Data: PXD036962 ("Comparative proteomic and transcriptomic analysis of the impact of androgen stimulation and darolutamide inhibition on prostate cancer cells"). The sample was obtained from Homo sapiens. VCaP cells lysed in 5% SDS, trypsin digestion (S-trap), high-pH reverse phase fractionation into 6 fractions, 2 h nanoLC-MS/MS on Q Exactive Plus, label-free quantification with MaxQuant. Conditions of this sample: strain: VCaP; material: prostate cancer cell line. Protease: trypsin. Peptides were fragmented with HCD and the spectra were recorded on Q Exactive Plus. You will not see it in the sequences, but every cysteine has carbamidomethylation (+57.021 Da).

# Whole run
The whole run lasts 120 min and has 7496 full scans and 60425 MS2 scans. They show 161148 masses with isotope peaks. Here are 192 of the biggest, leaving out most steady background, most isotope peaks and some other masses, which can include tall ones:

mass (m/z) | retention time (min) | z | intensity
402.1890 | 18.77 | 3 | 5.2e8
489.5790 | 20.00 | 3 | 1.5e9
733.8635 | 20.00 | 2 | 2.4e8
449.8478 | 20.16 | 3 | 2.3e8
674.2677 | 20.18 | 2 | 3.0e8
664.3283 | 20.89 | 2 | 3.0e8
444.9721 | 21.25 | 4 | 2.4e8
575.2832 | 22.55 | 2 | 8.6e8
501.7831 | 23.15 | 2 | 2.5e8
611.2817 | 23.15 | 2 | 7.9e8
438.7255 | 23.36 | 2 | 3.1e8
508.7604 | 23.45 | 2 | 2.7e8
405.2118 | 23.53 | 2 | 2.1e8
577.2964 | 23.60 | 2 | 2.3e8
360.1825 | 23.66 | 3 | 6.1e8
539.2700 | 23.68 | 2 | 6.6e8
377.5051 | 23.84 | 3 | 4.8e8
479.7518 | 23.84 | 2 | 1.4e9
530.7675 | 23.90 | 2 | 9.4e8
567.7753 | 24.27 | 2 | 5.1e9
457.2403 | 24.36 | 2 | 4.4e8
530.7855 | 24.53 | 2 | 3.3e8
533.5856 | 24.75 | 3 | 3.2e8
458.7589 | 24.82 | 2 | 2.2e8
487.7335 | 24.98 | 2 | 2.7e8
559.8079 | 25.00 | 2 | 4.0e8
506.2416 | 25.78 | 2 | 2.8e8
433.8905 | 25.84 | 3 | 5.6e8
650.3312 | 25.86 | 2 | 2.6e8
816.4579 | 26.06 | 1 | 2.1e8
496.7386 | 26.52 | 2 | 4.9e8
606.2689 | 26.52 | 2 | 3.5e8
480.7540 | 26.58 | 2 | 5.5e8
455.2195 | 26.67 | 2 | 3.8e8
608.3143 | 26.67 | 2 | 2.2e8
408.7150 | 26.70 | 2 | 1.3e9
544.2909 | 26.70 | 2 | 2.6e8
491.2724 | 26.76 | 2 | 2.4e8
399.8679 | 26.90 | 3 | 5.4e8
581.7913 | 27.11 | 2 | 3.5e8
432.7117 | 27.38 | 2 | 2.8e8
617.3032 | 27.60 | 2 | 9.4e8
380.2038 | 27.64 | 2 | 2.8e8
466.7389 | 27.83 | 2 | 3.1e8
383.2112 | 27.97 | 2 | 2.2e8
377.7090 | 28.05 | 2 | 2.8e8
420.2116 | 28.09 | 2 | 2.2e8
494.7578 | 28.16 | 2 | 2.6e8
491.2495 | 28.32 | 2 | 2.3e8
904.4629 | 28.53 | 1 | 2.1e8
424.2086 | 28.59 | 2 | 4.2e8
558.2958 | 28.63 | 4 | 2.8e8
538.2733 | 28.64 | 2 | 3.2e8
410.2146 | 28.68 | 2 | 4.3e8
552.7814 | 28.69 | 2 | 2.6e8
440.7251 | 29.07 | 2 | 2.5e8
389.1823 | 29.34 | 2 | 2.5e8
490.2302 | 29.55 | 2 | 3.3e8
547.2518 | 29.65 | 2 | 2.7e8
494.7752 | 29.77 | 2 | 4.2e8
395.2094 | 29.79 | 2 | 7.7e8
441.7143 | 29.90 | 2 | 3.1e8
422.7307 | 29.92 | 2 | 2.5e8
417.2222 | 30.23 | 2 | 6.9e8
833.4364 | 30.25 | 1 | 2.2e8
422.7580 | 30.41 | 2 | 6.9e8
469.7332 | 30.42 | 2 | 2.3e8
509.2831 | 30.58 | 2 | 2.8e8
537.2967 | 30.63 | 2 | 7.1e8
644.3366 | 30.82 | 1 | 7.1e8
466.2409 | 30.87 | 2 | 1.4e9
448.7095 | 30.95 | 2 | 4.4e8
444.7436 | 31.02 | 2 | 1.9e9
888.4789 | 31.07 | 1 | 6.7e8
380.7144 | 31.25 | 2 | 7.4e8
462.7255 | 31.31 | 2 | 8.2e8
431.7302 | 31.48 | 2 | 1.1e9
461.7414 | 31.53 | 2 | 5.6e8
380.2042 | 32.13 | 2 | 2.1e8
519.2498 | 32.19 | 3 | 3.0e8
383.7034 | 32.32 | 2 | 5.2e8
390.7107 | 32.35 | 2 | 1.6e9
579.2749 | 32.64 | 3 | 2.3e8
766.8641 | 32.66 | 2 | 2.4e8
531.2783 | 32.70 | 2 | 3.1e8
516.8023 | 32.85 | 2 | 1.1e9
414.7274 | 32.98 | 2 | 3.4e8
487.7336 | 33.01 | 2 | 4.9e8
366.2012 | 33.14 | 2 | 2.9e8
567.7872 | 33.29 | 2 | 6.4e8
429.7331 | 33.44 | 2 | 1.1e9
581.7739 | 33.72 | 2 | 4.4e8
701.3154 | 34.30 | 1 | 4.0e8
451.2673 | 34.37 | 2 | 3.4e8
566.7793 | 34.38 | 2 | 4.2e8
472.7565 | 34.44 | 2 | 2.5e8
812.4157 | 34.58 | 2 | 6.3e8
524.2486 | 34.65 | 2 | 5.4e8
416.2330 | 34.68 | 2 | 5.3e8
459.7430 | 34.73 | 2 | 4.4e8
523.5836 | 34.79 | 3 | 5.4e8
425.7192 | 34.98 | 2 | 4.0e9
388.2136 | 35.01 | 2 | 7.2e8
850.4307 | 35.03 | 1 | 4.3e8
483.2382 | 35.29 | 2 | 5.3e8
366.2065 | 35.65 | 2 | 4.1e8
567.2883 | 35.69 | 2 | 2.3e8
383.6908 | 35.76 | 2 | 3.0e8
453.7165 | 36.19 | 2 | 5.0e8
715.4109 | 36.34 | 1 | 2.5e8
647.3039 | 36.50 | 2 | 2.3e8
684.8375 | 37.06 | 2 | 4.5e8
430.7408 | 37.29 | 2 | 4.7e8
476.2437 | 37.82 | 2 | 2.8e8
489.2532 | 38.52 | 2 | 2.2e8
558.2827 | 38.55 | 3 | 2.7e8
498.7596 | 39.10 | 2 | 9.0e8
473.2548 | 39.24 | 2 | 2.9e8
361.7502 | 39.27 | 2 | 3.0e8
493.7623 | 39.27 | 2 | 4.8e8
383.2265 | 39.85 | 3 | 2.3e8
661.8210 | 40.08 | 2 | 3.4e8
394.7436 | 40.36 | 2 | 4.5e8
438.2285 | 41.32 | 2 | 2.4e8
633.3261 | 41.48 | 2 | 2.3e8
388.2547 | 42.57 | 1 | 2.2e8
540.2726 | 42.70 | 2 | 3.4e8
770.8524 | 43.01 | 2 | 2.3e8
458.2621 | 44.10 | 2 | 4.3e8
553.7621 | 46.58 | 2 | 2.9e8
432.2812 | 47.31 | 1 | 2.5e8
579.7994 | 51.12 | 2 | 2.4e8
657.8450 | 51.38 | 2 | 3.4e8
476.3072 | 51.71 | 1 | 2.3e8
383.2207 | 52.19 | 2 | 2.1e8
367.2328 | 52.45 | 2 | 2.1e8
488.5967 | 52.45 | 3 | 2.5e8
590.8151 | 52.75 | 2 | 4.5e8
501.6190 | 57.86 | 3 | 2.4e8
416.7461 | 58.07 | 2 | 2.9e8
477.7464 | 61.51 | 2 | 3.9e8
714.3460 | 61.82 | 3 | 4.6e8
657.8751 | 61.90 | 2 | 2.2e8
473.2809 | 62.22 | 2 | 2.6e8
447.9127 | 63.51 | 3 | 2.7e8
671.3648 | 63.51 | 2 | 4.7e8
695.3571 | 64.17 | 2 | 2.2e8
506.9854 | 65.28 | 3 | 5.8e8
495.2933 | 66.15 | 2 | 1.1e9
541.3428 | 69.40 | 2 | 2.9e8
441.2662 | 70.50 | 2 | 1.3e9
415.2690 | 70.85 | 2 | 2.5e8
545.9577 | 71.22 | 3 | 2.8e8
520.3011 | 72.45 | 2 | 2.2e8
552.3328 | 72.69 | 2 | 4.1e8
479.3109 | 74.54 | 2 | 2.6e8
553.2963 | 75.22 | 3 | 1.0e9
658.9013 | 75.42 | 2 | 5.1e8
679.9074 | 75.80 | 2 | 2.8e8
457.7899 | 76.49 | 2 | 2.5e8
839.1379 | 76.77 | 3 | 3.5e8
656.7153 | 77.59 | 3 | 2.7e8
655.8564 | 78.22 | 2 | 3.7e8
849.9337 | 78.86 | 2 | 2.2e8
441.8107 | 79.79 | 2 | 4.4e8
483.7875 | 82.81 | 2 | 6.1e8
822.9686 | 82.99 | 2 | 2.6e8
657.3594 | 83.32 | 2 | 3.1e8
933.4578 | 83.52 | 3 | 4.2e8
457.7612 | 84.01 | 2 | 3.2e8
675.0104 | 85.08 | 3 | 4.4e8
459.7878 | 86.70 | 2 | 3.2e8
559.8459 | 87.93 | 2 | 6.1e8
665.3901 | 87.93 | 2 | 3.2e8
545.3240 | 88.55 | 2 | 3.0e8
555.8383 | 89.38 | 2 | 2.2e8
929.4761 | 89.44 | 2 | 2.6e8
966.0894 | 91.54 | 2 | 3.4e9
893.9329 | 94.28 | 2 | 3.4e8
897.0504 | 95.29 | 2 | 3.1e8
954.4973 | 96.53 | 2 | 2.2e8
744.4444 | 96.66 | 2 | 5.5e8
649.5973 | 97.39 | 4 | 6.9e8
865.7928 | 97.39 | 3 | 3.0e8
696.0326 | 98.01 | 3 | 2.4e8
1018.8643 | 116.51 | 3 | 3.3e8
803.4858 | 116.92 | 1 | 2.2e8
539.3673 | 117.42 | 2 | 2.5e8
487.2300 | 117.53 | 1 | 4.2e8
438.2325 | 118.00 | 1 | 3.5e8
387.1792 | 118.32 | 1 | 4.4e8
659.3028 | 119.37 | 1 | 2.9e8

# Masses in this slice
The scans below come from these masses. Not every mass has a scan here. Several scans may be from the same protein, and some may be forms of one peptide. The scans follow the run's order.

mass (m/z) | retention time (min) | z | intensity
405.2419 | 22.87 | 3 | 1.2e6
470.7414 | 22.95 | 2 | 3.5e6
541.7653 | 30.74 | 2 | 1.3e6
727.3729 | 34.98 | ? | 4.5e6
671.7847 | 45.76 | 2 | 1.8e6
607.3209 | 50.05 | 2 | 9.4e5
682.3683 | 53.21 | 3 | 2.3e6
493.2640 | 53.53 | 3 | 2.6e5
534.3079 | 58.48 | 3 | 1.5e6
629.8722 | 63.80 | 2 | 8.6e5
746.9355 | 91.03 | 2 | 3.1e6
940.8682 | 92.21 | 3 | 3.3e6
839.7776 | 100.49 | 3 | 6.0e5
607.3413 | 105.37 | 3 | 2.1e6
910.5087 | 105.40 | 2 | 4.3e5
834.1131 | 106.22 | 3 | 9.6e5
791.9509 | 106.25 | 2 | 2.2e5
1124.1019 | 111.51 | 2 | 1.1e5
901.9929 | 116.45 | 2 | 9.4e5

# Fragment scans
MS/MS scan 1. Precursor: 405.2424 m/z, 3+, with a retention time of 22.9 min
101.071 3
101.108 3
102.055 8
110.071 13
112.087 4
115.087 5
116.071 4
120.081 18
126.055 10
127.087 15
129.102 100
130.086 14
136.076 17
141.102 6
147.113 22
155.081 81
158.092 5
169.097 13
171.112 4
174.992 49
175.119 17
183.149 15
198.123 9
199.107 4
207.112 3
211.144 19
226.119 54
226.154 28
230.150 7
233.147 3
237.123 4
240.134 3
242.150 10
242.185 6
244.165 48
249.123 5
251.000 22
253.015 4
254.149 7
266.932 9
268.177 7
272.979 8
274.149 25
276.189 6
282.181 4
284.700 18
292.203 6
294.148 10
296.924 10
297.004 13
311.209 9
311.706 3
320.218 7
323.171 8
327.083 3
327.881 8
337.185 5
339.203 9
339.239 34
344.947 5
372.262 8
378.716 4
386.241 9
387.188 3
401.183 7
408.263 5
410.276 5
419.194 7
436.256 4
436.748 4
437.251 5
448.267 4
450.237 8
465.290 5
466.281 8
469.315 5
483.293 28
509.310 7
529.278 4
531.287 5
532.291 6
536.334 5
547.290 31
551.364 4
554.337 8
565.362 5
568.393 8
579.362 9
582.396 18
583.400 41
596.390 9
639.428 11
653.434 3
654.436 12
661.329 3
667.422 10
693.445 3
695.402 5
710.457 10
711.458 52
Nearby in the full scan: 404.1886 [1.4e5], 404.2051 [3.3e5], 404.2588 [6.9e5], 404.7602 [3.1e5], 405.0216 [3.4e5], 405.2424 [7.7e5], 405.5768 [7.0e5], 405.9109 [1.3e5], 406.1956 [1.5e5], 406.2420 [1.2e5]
Likeliest peptide: KRPTLAPGVM(ox)K
Confidence: strong, 90%
Source protein: Brefeldin A-inhibited guanine nucleotide-exchange protein 3 (ARFGEF3, Q5TH69)
Marked peaks: 101.108 -> a1; 112.087 -> immonium R-NH3; 129.102 -> y1-H2O; 130.086 -> y1-NH3; 147.113 -> y1; 230.150 -> y2-CH4SO; 233.147 -> b4-H2O^2+; 242.150 -> y5-CH4SO^2+; 268.177 -> b2-NH3; 274.149 -> y5^2+; 294.148 -> y2; 386.241 -> y4-CH4SO; 450.237 -> y4; 465.290 -> b4-H2O; 466.281 -> b4-NH3; 483.293 -> y5-CH4SO; 547.290 -> y5; 568.393 -> a5; 579.362 -> b5-NH3; 596.390 -> b5; 639.428 -> a6; 667.422 -> b6

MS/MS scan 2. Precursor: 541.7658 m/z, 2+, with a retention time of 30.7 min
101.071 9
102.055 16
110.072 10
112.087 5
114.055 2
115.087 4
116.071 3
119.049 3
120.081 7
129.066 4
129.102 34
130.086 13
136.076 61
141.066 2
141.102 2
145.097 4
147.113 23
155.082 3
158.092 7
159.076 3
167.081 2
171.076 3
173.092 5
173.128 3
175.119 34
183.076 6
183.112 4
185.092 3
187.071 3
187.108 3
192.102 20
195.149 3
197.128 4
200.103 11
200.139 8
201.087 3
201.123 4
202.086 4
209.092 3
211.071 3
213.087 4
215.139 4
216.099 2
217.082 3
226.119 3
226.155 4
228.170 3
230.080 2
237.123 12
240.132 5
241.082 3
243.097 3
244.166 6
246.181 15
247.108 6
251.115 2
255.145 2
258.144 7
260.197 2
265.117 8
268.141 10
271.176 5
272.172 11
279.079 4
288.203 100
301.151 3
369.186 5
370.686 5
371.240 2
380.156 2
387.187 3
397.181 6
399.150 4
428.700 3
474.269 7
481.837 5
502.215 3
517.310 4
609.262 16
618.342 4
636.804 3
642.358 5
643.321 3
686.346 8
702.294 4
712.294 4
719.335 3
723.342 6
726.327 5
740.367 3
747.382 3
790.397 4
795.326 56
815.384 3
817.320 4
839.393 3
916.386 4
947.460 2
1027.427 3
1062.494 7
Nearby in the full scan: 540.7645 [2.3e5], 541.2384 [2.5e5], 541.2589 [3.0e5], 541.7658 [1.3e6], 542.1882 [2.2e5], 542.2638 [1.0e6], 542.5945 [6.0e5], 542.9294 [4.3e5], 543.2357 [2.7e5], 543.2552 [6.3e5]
Likeliest peptide: (pyro)-QREPDADIR
Confidence: very strong, 99%
Source protein: Protein HGH1 homolog (HGH1, Q9BTY7)
Marked peaks: 101.071 -> immonium Q; 102.055 -> immonium E; 112.087 -> immonium R-NH3; 158.092 -> y1-NH3; 175.119 -> y1; 251.115 -> b2-NH3; 268.141 -> b2; 271.176 -> y2-NH3; 288.203 -> y2; 369.186 -> a3; 380.156 -> b3-NH3; 397.181 -> b3; 399.150 -> PDAD internal; 474.269 -> y4; 609.262 -> b5; 686.346 -> y6; 795.326 -> b7; 815.384 -> y7

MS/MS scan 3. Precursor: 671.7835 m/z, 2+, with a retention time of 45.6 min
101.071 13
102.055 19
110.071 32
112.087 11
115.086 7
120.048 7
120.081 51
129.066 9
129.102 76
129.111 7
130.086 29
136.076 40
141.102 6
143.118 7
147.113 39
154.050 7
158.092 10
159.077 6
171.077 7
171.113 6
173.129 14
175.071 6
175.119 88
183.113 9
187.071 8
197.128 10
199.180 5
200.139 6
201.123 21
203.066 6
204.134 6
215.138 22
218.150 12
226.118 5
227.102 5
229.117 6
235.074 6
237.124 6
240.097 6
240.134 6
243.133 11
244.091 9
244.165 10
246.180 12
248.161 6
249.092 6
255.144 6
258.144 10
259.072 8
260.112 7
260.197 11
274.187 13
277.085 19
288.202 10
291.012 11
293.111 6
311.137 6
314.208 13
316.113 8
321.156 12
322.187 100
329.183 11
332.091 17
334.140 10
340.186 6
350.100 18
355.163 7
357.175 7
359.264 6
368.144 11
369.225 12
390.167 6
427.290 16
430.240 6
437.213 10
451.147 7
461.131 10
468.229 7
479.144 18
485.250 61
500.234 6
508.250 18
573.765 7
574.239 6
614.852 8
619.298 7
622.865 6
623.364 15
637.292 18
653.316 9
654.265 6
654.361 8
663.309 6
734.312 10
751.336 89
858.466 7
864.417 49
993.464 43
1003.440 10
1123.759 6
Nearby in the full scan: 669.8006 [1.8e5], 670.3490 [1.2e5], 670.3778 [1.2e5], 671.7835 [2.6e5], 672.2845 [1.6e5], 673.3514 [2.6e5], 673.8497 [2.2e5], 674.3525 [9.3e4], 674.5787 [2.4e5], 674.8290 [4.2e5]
Likeliest peptide: DSM(ox)EINEADFR
Confidence: very strong, 99%
Source protein: Brefeldin A-inhibited guanine nucleotide-exchange protein 3 (ARFGEF3, Q5TH69)
Marked peaks: 102.055 -> immonium E; 112.087 -> immonium R-NH3; 120.081 -> immonium F; 158.092 -> y1-NH3; 175.071 -> a2; 175.119 -> y1; 203.066 -> b2; 316.113 -> EAD internal; 322.187 -> y2; 332.091 -> b3-H2O; 334.140 -> ADF internal; 350.100 -> b3; 357.175 -> EIN internal; 390.167 -> M(ox)EI internal; 437.213 -> y3; 451.147 -> a4; 461.131 -> b4-H2O; 479.144 -> b4; 508.250 -> y4; 637.292 -> y5; 734.312 -> y6-NH3; 751.336 -> y6; 864.417 -> y7; 993.464 -> y8

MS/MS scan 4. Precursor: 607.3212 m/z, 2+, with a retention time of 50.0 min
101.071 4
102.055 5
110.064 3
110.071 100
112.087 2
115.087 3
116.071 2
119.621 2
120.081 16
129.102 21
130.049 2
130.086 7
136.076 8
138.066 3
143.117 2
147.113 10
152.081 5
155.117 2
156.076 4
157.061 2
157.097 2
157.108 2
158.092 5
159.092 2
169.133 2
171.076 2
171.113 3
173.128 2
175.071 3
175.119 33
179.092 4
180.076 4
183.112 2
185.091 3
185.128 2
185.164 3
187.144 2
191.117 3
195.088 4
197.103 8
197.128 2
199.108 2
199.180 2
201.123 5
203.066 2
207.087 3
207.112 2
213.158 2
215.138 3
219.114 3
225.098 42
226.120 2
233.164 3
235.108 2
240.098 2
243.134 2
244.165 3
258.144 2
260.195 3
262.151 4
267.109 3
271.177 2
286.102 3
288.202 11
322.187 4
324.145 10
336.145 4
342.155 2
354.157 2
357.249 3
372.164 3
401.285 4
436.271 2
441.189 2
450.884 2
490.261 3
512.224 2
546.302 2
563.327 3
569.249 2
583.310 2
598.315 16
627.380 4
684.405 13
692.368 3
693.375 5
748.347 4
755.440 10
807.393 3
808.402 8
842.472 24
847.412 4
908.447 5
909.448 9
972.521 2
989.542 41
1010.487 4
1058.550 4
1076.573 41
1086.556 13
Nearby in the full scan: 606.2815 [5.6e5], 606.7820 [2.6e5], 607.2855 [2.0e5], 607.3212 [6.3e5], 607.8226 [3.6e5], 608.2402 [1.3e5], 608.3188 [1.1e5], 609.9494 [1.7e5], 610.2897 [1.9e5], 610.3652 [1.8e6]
Likeliest peptide: HSFSAGPELLR
Confidence: very strong, 99%
Source protein: Brefeldin A-inhibited guanine nucleotide-exchange protein 3 (ARFGEF3, Q5TH69)
Marked peaks: 102.055 -> immonium E; 110.071 -> immonium H; 112.087 -> immonium R-NH3; 120.081 -> immonium F; 157.108 -> y1-H2O; 158.092 -> y1-NH3; 175.119 -> y1; 197.103 -> a2; 207.087 -> b2-H2O; 207.112 -> SF-CO internal; 215.138 -> EL-CO internal; 225.098 -> b2; 226.120 -> AGP internal; 235.108 -> SF internal; 243.134 -> EL internal; 271.177 -> y2-NH3; 288.202 -> y2; 354.157 -> b3-H2O; 372.164 -> b3; 401.285 -> y3; 441.189 -> b4-H2O; 512.224 -> b5-H2O; 569.249 -> b6-H2O; 598.315 -> parent-H2O^2+; 627.380 -> y5; 684.405 -> y6; 755.440 -> y7; 842.472 -> y8; 972.521 -> y9-NH3; 989.542 -> y9; 1076.573 -> y10
Likely interfering peptide: DSTTDEQLFR, 2+, precursor 606.28. Ions: 203.066 -> b2; 322.187 -> y2; 563.327 -> y4; 692.368 -> y5; 807.393 -> y6; 908.447 -> y7

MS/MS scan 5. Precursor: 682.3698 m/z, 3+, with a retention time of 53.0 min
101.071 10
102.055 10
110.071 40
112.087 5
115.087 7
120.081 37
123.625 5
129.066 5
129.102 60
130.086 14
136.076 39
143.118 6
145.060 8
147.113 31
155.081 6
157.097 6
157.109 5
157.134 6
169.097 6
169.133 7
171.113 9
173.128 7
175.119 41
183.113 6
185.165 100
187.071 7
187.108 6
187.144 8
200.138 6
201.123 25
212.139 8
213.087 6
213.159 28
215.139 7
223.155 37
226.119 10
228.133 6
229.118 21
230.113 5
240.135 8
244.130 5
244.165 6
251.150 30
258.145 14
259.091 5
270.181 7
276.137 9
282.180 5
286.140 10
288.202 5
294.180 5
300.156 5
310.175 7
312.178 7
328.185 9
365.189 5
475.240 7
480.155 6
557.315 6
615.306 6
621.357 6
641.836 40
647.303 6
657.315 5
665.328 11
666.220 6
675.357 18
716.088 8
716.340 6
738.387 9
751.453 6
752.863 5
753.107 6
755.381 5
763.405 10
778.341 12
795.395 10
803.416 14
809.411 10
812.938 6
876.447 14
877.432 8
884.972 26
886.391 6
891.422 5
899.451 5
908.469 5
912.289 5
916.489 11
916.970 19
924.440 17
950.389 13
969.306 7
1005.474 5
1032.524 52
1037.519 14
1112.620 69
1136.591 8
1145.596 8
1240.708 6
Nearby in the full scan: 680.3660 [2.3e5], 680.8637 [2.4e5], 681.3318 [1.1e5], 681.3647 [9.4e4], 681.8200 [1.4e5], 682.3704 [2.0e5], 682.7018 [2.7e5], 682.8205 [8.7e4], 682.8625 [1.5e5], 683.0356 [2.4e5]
Likeliest peptide: LVGSVDSM(ox)KPVLQSLYHR
Confidence: very strong, 99%
Source protein: Brefeldin A-inhibited guanine nucleotide-exchange protein 3 (ARFGEF3, Q5TH69)
Marked peaks: 101.071 -> immonium Q; 110.071 -> immonium H; 112.087 -> immonium R-NH3; 136.076 -> immonium Y; 157.109 -> y1-H2O; 175.119 -> y1; 185.165 -> a2; 213.159 -> b2; 226.119 -> VGS-H2O internal; 244.130 -> VGS internal; 270.181 -> b3; 312.178 -> y2; 475.240 -> y3; 675.357 -> y5; 803.416 -> y6; 884.972 -> y16-CH4SO^2+; 916.489 -> y7; 916.970 -> y16^2+; 1112.620 -> y9; 1240.708 -> y10

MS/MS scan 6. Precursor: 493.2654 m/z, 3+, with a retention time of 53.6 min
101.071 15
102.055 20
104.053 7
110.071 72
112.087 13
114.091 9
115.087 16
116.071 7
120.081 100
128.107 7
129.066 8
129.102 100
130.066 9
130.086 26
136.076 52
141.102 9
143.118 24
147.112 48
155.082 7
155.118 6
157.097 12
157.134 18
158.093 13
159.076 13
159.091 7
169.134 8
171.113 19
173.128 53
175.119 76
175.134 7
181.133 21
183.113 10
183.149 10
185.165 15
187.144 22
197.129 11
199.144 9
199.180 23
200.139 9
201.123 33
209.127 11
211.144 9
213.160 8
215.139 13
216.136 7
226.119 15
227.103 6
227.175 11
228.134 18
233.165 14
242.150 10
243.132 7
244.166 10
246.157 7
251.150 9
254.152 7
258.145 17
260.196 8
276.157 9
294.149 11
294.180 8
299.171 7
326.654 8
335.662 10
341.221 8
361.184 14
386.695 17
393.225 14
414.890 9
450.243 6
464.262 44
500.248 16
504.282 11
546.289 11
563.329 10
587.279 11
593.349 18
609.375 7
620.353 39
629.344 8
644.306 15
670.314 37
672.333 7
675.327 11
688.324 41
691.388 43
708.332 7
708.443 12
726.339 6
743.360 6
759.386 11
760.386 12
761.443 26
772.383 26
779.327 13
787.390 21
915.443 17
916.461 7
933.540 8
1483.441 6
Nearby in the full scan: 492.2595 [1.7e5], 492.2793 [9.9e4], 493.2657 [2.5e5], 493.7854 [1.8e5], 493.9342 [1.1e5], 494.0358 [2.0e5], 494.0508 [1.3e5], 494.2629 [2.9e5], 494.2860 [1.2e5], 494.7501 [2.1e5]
Likeliest peptide: RIDDSTVAGVAFAR
Confidence: very strong, 99%
Source protein: Brefeldin A-inhibited guanine nucleotide-exchange protein 3 (ARFGEF3, Q5TH69)
Marked peaks: 112.087 -> immonium R-NH3; 120.081 -> immonium F; 158.093 -> y1-NH3; 175.119 -> y1; 228.134 -> VAG internal; 246.157 -> y2; 299.171 -> AGVA internal; 335.662 -> b6-H2O^2+; 393.225 -> y3; 464.262 -> y4; 500.248 -> b4; 563.329 -> y5; 587.279 -> b5; 620.353 -> y6; 670.314 -> b6-H2O; 688.324 -> b6; 691.388 -> y7; 787.390 -> b7; 915.443 -> b9

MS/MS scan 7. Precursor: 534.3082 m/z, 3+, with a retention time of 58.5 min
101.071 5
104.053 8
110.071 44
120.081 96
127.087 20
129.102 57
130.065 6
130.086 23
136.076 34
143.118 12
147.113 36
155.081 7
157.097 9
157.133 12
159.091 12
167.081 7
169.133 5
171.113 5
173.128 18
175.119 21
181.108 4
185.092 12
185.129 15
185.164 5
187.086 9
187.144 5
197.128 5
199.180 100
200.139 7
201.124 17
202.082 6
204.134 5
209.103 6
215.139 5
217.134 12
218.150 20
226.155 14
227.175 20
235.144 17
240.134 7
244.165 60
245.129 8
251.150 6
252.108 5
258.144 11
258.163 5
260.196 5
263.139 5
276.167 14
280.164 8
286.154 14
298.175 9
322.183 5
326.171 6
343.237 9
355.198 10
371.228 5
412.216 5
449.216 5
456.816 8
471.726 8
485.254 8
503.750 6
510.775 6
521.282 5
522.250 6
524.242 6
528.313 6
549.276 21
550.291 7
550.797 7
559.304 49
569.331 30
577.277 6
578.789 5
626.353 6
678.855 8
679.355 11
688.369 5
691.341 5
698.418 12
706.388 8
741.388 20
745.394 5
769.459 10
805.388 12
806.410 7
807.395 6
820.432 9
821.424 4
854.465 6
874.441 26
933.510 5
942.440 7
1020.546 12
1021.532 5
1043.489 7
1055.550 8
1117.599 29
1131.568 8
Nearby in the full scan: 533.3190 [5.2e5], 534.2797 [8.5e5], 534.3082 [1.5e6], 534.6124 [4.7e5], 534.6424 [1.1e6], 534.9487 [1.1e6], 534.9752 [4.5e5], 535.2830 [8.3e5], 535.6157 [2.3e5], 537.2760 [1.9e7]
Likeliest peptide: LISGLPSLNHPVEPK
Confidence: very strong, 99%
Source protein: N-alpha-acetyltransferase 25, NatB auxiliary subunit (NAA25, Q14CX7)
Marked peaks: 110.071 -> immonium H; 129.102 -> y1-H2O; 130.086 -> y1-NH3; 147.113 -> y1; 199.180 -> a2; 226.155 -> y2-H2O; 227.175 -> b2; 240.134 -> ISG-H2O internal; 244.165 -> y2; 258.144 -> ISG internal; 280.164 -> LPS-H2O internal; 298.175 -> LPS internal; 326.171 -> PVE internal; 355.198 -> y3-H2O; 371.228 -> b4; 412.216 -> PSLN internal; 510.775 -> y9^2+; 549.276 -> PSLNH internal; 559.304 -> y10^2+; 569.331 -> y5; 679.355 -> y13-NH3^2+; 706.388 -> y6; 820.432 -> y7; 933.510 -> y8; 1020.546 -> y9; 1117.599 -> y10
Likely interfering peptide: FPSLLTHNENMVAK, 3+, precursor 534.28. Ions: 218.150 -> y2; 245.129 -> b2; 691.341 -> y6; 805.388 -> y7; 942.440 -> y8; 1043.489 -> y9

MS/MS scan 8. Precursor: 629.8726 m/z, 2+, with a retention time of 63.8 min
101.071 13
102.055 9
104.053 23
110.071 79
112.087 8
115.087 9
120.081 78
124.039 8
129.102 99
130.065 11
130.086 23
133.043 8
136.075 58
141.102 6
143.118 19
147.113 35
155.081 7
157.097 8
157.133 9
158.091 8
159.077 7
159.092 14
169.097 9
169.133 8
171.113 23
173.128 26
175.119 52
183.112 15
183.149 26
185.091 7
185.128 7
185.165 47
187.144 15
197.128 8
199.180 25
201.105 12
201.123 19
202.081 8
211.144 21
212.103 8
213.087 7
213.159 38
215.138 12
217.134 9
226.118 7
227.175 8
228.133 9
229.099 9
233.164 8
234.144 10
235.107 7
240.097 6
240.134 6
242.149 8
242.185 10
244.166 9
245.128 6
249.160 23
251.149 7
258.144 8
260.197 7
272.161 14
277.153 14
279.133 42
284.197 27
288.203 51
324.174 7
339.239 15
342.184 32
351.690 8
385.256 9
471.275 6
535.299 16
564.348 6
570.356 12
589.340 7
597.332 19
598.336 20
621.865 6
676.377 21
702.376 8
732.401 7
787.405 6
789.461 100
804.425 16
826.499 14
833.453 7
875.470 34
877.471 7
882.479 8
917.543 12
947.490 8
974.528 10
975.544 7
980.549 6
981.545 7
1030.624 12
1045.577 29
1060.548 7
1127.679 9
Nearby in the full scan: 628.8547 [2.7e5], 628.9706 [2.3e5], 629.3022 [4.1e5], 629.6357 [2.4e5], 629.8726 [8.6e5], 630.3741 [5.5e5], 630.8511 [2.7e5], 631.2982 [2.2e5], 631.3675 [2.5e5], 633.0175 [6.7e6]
Likeliest peptide: LVAVAQSGFPLR isolated at M+1
Confidence: strong, 90%
Not ruled out: MPLKPIFLSGR, very weak, 5%
More than one peptide fits the precursor and some of the fragments.
Marked peaks (top candidate): 101.071 -> immonium Q; 112.087 -> immonium R-NH3; 120.081 -> immonium F; 158.091 -> y1-NH3; 175.119 -> y1; 185.165 -> a2; 213.159 -> b2; 242.149 -> AVA internal; 284.197 -> b3; 288.203 -> y2; 385.256 -> y3; 564.348 -> b6-H2O; 589.340 -> y5; 676.377 -> y6; 787.405 -> y7-NH3; 875.470 -> y8; 1045.577 -> y10

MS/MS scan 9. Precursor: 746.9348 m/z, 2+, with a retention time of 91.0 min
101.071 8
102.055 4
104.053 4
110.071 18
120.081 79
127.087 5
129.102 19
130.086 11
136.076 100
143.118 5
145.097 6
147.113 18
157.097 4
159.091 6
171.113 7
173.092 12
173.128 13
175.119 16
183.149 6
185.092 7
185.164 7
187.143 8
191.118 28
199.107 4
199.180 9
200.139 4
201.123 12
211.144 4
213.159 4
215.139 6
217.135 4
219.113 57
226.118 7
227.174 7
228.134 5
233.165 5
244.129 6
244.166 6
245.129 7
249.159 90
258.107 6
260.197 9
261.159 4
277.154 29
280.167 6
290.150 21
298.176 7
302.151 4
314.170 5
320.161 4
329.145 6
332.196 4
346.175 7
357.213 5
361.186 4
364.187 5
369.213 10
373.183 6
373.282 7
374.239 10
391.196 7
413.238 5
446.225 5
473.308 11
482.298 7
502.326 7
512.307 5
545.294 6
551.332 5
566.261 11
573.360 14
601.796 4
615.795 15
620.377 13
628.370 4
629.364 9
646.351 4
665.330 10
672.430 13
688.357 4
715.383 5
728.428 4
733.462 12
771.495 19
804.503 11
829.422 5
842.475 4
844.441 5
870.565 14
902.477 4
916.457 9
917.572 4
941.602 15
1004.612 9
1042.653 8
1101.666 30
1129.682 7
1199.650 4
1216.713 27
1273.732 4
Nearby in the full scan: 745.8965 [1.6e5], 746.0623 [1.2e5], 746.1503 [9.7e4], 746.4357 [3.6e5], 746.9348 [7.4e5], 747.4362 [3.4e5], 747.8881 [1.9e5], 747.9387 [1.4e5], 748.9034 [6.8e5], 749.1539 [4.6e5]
Likeliest peptide: YLSSTAVVVAELLK
Confidence: very strong, 99%
Source protein: UDP-N-acetylglucosamine transporter (SLC35A3, Q9Y2D2)
Marked peaks: 102.055 -> immonium E; 129.102 -> y1-H2O; 130.086 -> y1-NH3; 136.076 -> immonium Y; 147.113 -> y1; 249.159 -> a2; 260.197 -> y2; 277.154 -> b2; 314.170 -> AEL internal; 346.175 -> b3-H2O; 364.187 -> b3; 373.282 -> y3; 413.238 -> VAEL internal; 502.326 -> y4; 573.360 -> y5; 672.430 -> y6; 771.495 -> y7; 870.565 -> y8; 941.602 -> y9; 1042.653 -> y10; 1129.682 -> y11; 1216.713 -> y12

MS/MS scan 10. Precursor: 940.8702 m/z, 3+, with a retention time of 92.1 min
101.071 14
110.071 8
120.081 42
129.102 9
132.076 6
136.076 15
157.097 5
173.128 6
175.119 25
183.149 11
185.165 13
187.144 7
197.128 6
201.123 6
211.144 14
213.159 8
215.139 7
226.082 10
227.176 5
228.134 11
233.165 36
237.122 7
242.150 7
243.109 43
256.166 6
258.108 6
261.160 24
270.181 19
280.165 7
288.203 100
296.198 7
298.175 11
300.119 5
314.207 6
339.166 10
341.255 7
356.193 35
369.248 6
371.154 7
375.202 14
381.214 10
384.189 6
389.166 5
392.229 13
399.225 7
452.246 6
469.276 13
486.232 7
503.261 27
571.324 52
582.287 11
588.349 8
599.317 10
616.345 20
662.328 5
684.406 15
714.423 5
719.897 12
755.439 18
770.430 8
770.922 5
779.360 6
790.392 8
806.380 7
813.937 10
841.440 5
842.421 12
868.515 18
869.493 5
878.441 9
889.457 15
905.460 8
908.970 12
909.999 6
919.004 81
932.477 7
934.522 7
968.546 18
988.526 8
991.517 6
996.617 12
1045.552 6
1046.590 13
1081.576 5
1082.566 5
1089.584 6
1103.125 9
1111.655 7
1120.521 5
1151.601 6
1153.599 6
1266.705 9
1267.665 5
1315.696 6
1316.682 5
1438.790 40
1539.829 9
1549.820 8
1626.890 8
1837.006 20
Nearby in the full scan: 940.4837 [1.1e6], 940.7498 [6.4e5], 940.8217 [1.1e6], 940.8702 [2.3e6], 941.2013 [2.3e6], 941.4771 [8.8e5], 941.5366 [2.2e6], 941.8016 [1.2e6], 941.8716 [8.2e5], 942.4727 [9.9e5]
Likeliest peptide: FINQLLGVVPLSTPTEDKLALPADIR
Confidence: very strong, 99%
Source protein: N-alpha-acetyltransferase 25, NatB auxiliary subunit (NAA25, Q14CX7)
Marked peaks: 101.071 -> immonium Q; 120.081 -> immonium F; 129.102 -> GV-CO internal; 157.097 -> GV internal; 173.128 -> LS-CO internal; 175.119 -> y1; 183.149 -> PL-CO internal; 197.128 -> VP internal; 201.123 -> LS internal; 211.144 -> PL internal; 227.176 -> LL internal; 228.134 -> IN internal; 233.165 -> a2; 242.150 -> QL internal; 243.109 -> NQ internal; 256.166 -> GVV internal; 261.160 -> b2; 270.181 -> LGV internal; 280.165 -> PLS-H2O internal; 288.203 -> y2; 296.198 -> VVP internal; 298.175 -> PLS internal; 356.193 -> INQ internal; 369.248 -> LGVV internal; 375.202 -> b3; 399.225 -> PLST internal; 469.276 -> INQL internal; 486.232 -> b4-NH3; 503.261 -> b4; 571.324 -> y5; 588.349 -> a5; 599.317 -> b5-NH3; 616.345 -> b5; 684.406 -> y6; 719.897 -> y13^2+; 755.439 -> y7; 770.430 -> y14^2+; 813.937 -> y15^2+; 868.515 -> y8; 909.999 -> y17-H2O^2+; 919.004 -> y17^2+; 968.546 -> y18^2+; 996.617 -> y9; 1046.590 -> y20^2+; 1103.125 -> y21^2+; 1111.655 -> y10; 1438.790 -> y13; 1539.829 -> y14; 1626.890 -> y15; 1837.006 -> y17

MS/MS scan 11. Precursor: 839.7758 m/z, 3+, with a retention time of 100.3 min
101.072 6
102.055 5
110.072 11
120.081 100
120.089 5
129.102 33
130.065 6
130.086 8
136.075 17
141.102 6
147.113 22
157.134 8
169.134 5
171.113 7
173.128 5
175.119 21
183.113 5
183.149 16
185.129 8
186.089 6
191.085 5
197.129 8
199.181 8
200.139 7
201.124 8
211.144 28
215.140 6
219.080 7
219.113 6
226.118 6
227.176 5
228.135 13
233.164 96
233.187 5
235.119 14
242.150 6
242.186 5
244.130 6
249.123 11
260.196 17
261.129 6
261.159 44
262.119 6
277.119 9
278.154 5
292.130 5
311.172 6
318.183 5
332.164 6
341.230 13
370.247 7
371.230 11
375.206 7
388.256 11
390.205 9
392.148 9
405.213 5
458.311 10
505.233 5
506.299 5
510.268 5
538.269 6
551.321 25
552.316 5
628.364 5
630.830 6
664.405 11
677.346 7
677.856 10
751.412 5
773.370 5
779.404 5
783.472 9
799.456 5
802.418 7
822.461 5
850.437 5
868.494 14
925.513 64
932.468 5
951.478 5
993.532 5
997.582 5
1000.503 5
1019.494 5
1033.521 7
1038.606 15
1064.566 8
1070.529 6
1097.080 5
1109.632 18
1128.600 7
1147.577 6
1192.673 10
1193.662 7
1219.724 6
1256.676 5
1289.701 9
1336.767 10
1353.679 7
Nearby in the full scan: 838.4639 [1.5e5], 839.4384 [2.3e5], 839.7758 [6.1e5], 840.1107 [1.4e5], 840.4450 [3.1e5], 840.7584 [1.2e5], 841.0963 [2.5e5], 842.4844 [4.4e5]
Likeliest peptide: LFEDATDKLNLM(ox)ALGGFLYQLK isolated at M+1
Confidence: very strong, 99%
Source protein: Brefeldin A-inhibited guanine nucleotide-exchange protein 3 (ARFGEF3, Q5TH69)
Marked peaks: 101.072 -> immonium Q; 102.055 -> immonium E; 120.081 -> immonium F; 129.102 -> y1-H2O; 130.086 -> y1-NH3; 136.075 -> immonium Y; 147.113 -> y1; 157.134 -> AL-CO internal; 171.113 -> LG internal; 185.129 -> AL internal; 191.085 -> M(ox)A-CO internal; 200.139 -> LN-CO internal; 219.080 -> M(ox)A internal; 228.135 -> LN internal; 233.164 -> a2; 242.150 -> QL internal; 242.186 -> y2-H2O; 244.130 -> DK internal; 249.123 -> FE-CO internal; 260.196 -> y2; 261.129 -> LM(ox) internal; 261.159 -> b2; 262.119 -> GGF internal; 277.119 -> FE internal; 292.130 -> YQ internal; 318.183 -> GFL internal; 332.164 -> LM(ox)A internal; 370.247 -> y3-H2O; 371.230 -> y3-NH3; 375.206 -> LGGF internal; 388.256 -> y3; 390.205 -> b3; 392.148 -> FED internal; 405.213 -> LYQ internal; 505.233 -> b4; 551.321 -> y4; 630.830 -> b11^2+; 664.405 -> y5; 868.494 -> y7; 925.513 -> y8; 1033.521 -> b9; 1038.606 -> y9; 1109.632 -> y10; 1128.600 -> y20^2+; 1147.577 -> b10; 1192.673 -> y11-CH4SO; 1256.676 -> y11

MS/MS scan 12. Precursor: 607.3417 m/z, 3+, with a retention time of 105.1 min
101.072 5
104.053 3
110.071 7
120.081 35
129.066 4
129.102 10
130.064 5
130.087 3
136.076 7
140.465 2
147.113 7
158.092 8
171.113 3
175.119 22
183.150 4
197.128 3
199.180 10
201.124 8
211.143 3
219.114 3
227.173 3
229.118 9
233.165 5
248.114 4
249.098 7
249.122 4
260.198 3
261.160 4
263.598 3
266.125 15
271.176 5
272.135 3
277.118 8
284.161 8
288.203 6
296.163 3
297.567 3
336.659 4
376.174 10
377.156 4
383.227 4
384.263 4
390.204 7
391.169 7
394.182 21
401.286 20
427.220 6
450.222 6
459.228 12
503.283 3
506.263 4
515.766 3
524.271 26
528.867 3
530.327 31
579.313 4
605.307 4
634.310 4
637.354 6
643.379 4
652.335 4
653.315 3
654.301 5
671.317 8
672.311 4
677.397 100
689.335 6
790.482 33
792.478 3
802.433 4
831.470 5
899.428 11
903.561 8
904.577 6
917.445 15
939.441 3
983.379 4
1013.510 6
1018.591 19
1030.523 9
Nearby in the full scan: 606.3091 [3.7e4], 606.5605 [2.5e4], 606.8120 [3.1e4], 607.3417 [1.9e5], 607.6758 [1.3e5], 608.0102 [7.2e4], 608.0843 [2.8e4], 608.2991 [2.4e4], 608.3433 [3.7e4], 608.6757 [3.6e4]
Likeliest peptide: QHQPPTLDLLFELLR
Confidence: very strong, 99%
Source protein: Brefeldin A-inhibited guanine nucleotide-exchange protein 3 (ARFGEF3, Q5TH69)
Marked peaks: 101.072 -> a1; 110.071 -> immonium H; 120.081 -> immonium F; 158.092 -> y1-NH3; 175.119 -> y1; 199.180 -> LL-CO internal; 201.124 -> LD-CO internal; 227.173 -> LL internal; 229.118 -> LD internal; 233.165 -> LF-CO internal; 248.114 -> b2-H2O; 249.098 -> b2-NH3; 249.122 -> FE-CO internal; 261.160 -> LF internal; 266.125 -> b2; 271.176 -> y2-NH3; 277.118 -> FE internal; 288.203 -> y2; 336.659 -> b6-NH3^2+; 376.174 -> b3-H2O; 377.156 -> b3-NH3; 384.263 -> y3-NH3; 390.204 -> LFE internal; 394.182 -> b3; 401.286 -> y3; 427.220 -> PTLD internal; 450.222 -> b8-H2O^2+; 459.228 -> b8^2+; 503.283 -> LLFE internal; 515.766 -> b9^2+; 524.271 -> PPTLD internal; 530.327 -> y4; 637.354 -> PPTLDL internal; 671.317 -> b6-H2O; 672.311 -> b6-NH3; 677.397 -> y5; 689.335 -> b6; 790.482 -> y6; 899.428 -> b8-H2O; 903.561 -> y7; 917.445 -> b8; 1013.510 -> b9-NH3; 1018.591 -> y8; 1030.523 -> b9

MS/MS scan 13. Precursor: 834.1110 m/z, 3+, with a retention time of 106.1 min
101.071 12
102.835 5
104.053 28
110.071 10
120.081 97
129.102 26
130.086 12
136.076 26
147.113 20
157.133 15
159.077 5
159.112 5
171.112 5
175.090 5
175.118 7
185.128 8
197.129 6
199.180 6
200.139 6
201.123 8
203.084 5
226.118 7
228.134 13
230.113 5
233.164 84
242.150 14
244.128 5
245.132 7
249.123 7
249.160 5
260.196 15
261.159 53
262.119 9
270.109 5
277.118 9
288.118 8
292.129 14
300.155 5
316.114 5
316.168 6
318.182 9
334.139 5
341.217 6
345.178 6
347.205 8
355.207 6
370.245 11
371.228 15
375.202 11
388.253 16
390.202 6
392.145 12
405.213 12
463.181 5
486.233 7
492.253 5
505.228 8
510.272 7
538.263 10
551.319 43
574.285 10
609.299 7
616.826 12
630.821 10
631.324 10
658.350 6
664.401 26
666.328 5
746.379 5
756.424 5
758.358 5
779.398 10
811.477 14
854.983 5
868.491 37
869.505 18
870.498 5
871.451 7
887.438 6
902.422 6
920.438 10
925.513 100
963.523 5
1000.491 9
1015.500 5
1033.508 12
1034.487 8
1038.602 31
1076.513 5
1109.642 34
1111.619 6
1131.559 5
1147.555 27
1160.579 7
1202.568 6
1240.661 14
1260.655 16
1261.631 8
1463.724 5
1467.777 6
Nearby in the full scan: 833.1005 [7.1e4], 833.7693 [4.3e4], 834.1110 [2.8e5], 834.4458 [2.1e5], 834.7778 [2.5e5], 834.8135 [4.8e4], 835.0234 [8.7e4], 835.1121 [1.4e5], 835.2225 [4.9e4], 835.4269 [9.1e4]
Likeliest peptide: LFEDATDKLNLMALGGFLYQLK
Confidence: very strong, 99%
Source protein: Brefeldin A-inhibited guanine nucleotide-exchange protein 3 (ARFGEF3, Q5TH69)
Marked peaks: 101.071 -> immonium Q; 104.053 -> immonium M; 120.081 -> immonium F; 129.102 -> y1-H2O; 130.086 -> y1-NH3; 136.076 -> immonium Y; 147.113 -> y1; 157.133 -> AL-CO internal; 171.112 -> LG internal; 175.090 -> MA-CO internal; 185.128 -> AL internal; 200.139 -> LN-CO internal; 203.084 -> MA internal; 228.134 -> LN internal; 233.164 -> a2; 242.150 -> QL internal; 244.128 -> DK internal; 245.132 -> LM internal; 249.123 -> FE-CO internal; 260.196 -> y2; 261.159 -> b2; 262.119 -> GGF internal; 270.109 -> DAT-H2O internal; 277.118 -> FE internal; 288.118 -> DAT internal; 292.129 -> YQ internal; 316.114 -> EDA internal; 316.168 -> LMA internal; 318.182 -> GFL internal; 341.217 -> LNL internal; 345.178 -> TDK internal; 370.245 -> y3-H2O; 371.228 -> y3-NH3; 375.202 -> LGGF internal; 388.253 -> y3; 390.202 -> b3; 392.145 -> FED internal; 405.213 -> LYQ internal; 463.181 -> FEDA internal; 505.228 -> b4; 551.319 -> y4; 574.285 -> b10^2+; 630.821 -> b11^2+; 631.324 -> b11^2+ 13C; 664.401 -> y5; 779.398 -> b14-H2O^2+; 811.477 -> y6; 854.983 -> y15^2+; 868.491 -> y7; 902.422 -> b8-H2O; 920.438 -> b8; 925.513 -> y8; 1015.500 -> b9-H2O; 1033.508 -> b9; 1038.602 -> y9; 1109.642 -> y10; 1147.555 -> b10; 1240.661 -> y11; 1260.655 -> b11; 1467.777 -> y13

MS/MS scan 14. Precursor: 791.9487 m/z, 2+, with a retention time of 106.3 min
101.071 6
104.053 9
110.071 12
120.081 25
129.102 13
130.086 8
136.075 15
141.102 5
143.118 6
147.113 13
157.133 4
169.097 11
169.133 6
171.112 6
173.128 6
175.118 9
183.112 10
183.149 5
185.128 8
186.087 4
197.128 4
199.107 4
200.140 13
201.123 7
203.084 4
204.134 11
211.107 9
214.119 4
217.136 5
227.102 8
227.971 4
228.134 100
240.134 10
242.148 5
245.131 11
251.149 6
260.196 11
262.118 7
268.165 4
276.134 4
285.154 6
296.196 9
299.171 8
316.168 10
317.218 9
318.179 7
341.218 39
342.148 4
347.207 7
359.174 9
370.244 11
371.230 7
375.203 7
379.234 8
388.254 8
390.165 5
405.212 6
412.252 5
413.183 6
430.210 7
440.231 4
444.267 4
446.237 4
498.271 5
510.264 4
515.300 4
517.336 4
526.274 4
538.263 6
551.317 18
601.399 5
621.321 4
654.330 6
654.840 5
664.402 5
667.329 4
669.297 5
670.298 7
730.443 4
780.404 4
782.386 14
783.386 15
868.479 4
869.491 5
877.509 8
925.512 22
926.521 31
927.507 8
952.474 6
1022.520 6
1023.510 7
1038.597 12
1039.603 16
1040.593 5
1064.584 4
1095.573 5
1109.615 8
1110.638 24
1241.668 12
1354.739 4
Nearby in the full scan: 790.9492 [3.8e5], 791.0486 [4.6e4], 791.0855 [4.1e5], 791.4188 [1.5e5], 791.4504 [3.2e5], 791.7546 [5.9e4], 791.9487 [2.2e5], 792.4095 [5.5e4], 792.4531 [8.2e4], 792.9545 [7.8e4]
Likeliest peptide: LNLMALGGFLYQLK isolated at M+2
Confidence: very strong, 99%
Source protein: Brefeldin A-inhibited guanine nucleotide-exchange protein 3 (ARFGEF3, Q5TH69)
Marked peaks: 101.071 -> immonium Q; 104.053 -> immonium M; 120.081 -> immonium F; 129.102 -> y1-H2O; 130.086 -> y1-NH3; 136.075 -> immonium Y; 147.113 -> y1; 200.140 -> a2; 211.107 -> b2-NH3; 228.134 -> b2; 242.148 -> ALG internal; 260.196 -> y2; 262.118 -> GGF internal; 299.171 -> ALGG internal; 316.168 -> LMA internal; 318.179 -> GFL internal; 341.218 -> b3; 359.174 -> NLM internal; 370.244 -> y3-H2O; 371.230 -> y3-NH3; 375.203 -> LGGF internal; 388.254 -> y3; 405.212 -> LYQ internal; 430.210 -> NLMA internal; 551.317 -> y4; 664.402 -> y5; 925.512 -> y8; 926.521 -> y8 13C; 1038.597 -> y9; 1039.603 -> y9 13C

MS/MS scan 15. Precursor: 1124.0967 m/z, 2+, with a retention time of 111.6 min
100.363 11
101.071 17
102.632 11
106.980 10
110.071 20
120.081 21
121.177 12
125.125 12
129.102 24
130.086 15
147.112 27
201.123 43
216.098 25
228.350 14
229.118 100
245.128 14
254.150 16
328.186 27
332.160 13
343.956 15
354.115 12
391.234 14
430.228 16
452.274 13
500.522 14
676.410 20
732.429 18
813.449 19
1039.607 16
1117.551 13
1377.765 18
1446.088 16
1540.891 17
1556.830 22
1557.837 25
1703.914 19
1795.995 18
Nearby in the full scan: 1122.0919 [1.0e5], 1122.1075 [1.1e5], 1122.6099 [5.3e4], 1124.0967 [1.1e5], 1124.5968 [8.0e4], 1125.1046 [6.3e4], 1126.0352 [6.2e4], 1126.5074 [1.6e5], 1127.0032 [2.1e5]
Likeliest peptide: DIVSQFGMETVILHTALMLK isolated at M+1
Confidence: moderate, 75%
Not ruled out: DIVSQ(deam)FGMETVILHTALMLK, very weak, 15%
A deamidated peptide is hard to tell from a heavier isotope of the unmodified one.
Source protein: DENN domain-containing protein 10 (DENND10, Q8TCE6) (or a close relative)
Marked peaks (top candidate): 101.071 -> immonium Q; 110.071 -> immonium H; 120.081 -> immonium F; 129.102 -> y1-H2O; 130.086 -> y1-NH3; 147.112 -> y1; 201.123 -> a2; 216.098 -> SQ internal; 229.118 -> b2; 328.186 -> b3; 391.234 -> y3; 676.410 -> y6; 813.449 -> y7; 1556.830 -> y14; 1557.837 -> y14 13C; 1703.914 -> y15

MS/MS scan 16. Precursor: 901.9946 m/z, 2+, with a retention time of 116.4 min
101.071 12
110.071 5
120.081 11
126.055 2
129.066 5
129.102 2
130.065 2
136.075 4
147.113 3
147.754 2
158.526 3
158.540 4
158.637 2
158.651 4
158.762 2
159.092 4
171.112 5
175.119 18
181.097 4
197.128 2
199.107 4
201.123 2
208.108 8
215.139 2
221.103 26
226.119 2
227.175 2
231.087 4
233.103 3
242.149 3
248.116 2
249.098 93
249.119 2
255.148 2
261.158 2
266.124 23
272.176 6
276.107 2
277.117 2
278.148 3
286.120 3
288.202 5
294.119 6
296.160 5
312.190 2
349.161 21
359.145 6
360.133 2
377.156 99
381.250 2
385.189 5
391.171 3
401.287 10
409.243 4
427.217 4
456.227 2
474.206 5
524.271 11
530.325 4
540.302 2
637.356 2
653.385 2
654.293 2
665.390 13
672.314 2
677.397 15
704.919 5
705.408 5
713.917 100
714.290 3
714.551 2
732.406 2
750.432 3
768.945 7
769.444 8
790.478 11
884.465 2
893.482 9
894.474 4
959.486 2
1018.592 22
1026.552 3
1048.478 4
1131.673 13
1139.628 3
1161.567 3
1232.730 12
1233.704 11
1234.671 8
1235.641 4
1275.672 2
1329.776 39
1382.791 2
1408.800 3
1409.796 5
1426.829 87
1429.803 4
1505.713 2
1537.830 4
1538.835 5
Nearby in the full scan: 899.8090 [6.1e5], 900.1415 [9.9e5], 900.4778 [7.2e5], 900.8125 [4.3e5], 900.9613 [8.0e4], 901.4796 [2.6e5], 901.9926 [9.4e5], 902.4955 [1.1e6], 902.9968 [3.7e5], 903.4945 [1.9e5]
Compared with scan 12, this peptide measures about 17.03 Da lighter. Shared peaks include that scan's y1, y2, y3, y4, y5, y6 and y8. Shifted by that mass: that scan's b2 to 249.098, b3 to 377.156, b6 to 672.314.
Likeliest peptide: (pyro)-QHQPPTLDLLFELLR
Confidence: very strong, 99%
Source protein: Brefeldin A-inhibited guanine nucleotide-exchange protein 3 (ARFGEF3, Q5TH69)
Marked peaks: 101.071 -> immonium Q; 110.071 -> immonium H; 120.081 -> immonium F; 171.112 -> PT-CO internal; 175.119 -> y1; 181.097 -> PT-H2O internal; 197.128 -> TL-H2O internal; 199.107 -> PT internal; 215.139 -> TL internal; 221.103 -> a2; 226.119 -> QP internal; 227.175 -> LL internal; 231.087 -> b2-H2O; 249.098 -> b2; 261.158 -> LF internal; 266.124 -> HQ internal; 277.117 -> FE internal; 278.148 -> PPT-H2O internal; 288.202 -> y2; 296.160 -> PPT internal; 312.190 -> PTL internal; 349.161 -> a3; 359.145 -> b3-H2O; 360.133 -> b3-NH3; 377.156 -> b3; 401.287 -> y3; 409.243 -> PPTL internal; 427.217 -> PTLD internal; 474.206 -> b4; 524.271 -> PPTLD internal; 530.325 -> y4; 540.302 -> PTLDL internal; 637.356 -> PPTLDL internal; 653.385 -> PTLDLL internal; 654.293 -> b6-H2O; 665.390 -> y11^2+; 672.314 -> b6; 677.397 -> y5; 704.919 -> y12-H2O^2+; 705.408 -> y12-NH3^2+; 713.917 -> y12^2+; 768.945 -> y13-H2O^2+; 769.444 -> y13-H2O^2+ 13C; 790.478 -> y6; 893.482 -> parent-NH3^2+; 1018.592 -> y8; 1131.673 -> y9; 1232.730 -> y10; 1329.776 -> y11; 1408.800 -> y12-H2O; 1409.796 -> y12-NH3; 1426.829 -> y12

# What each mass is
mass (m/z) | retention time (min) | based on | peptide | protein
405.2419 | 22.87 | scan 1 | KRPTLAPGVM(ox)K | ARFGEF3
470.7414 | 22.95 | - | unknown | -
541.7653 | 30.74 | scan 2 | (pyro)-QREPDADIR | HGH1
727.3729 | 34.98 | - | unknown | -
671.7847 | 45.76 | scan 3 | DSM(ox)EINEADFR | ARFGEF3
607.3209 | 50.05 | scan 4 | HSFSAGPELLR | ARFGEF3
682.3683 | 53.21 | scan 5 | LVGSVDSM(ox)KPVLQSLYHR | ARFGEF3
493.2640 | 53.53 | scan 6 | RIDDSTVAGVAFAR | ARFGEF3
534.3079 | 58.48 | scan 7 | LISGLPSLNHPVEPK | NAA25
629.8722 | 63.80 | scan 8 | LVAVAQSGFPLR isolated at M+1 | -
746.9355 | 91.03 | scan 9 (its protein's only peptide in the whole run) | YLSSTAVVVAELLK | SLC35A3 (rests on one peptide)
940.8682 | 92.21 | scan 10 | FINQLLGVVPLSTPTEDKLALPADIR | NAA25
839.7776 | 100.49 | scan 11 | LFEDATDKLNLM(ox)ALGGFLYQLK isolated at M+1 | ARFGEF3
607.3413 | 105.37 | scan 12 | QHQPPTLDLLFELLR | ARFGEF3
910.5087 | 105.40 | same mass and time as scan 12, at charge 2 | QHQPPTLDLLFELLR | ARFGEF3
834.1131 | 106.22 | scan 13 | LFEDATDKLNLMALGGFLYQLK | ARFGEF3
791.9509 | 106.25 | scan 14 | LNLMALGGFLYQLK isolated at M+2 | ARFGEF3
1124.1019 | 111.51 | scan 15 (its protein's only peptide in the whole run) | DIVSQFGMETVILHTALMLK isolated at M+1 (uncertain) | DENND10 (or a close relative) (rests on one peptide)
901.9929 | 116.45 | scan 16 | (pyro)-QHQPPTLDLLFELLR | ARFGEF3

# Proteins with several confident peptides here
- Scans 1, 3, 4, 5, 6, 11, 12, 13, 14 and 16: 8 peptides of Brefeldin A-inhibited guanine nucleotide-exchange protein 3 (ARFGEF3, Q5TH69). These scans cover residues 332-349, 470-480, 756-766, 849-862, 1124-1145, 1471-1485 and 2078-2088 of its 2177 residues.
- Scans 7 and 10: 2 peptides of N-alpha-acetyltransferase 25, NatB auxiliary subunit (NAA25, Q14CX7). These scans cover residues 384-409 and 696-710 of its 972 residues.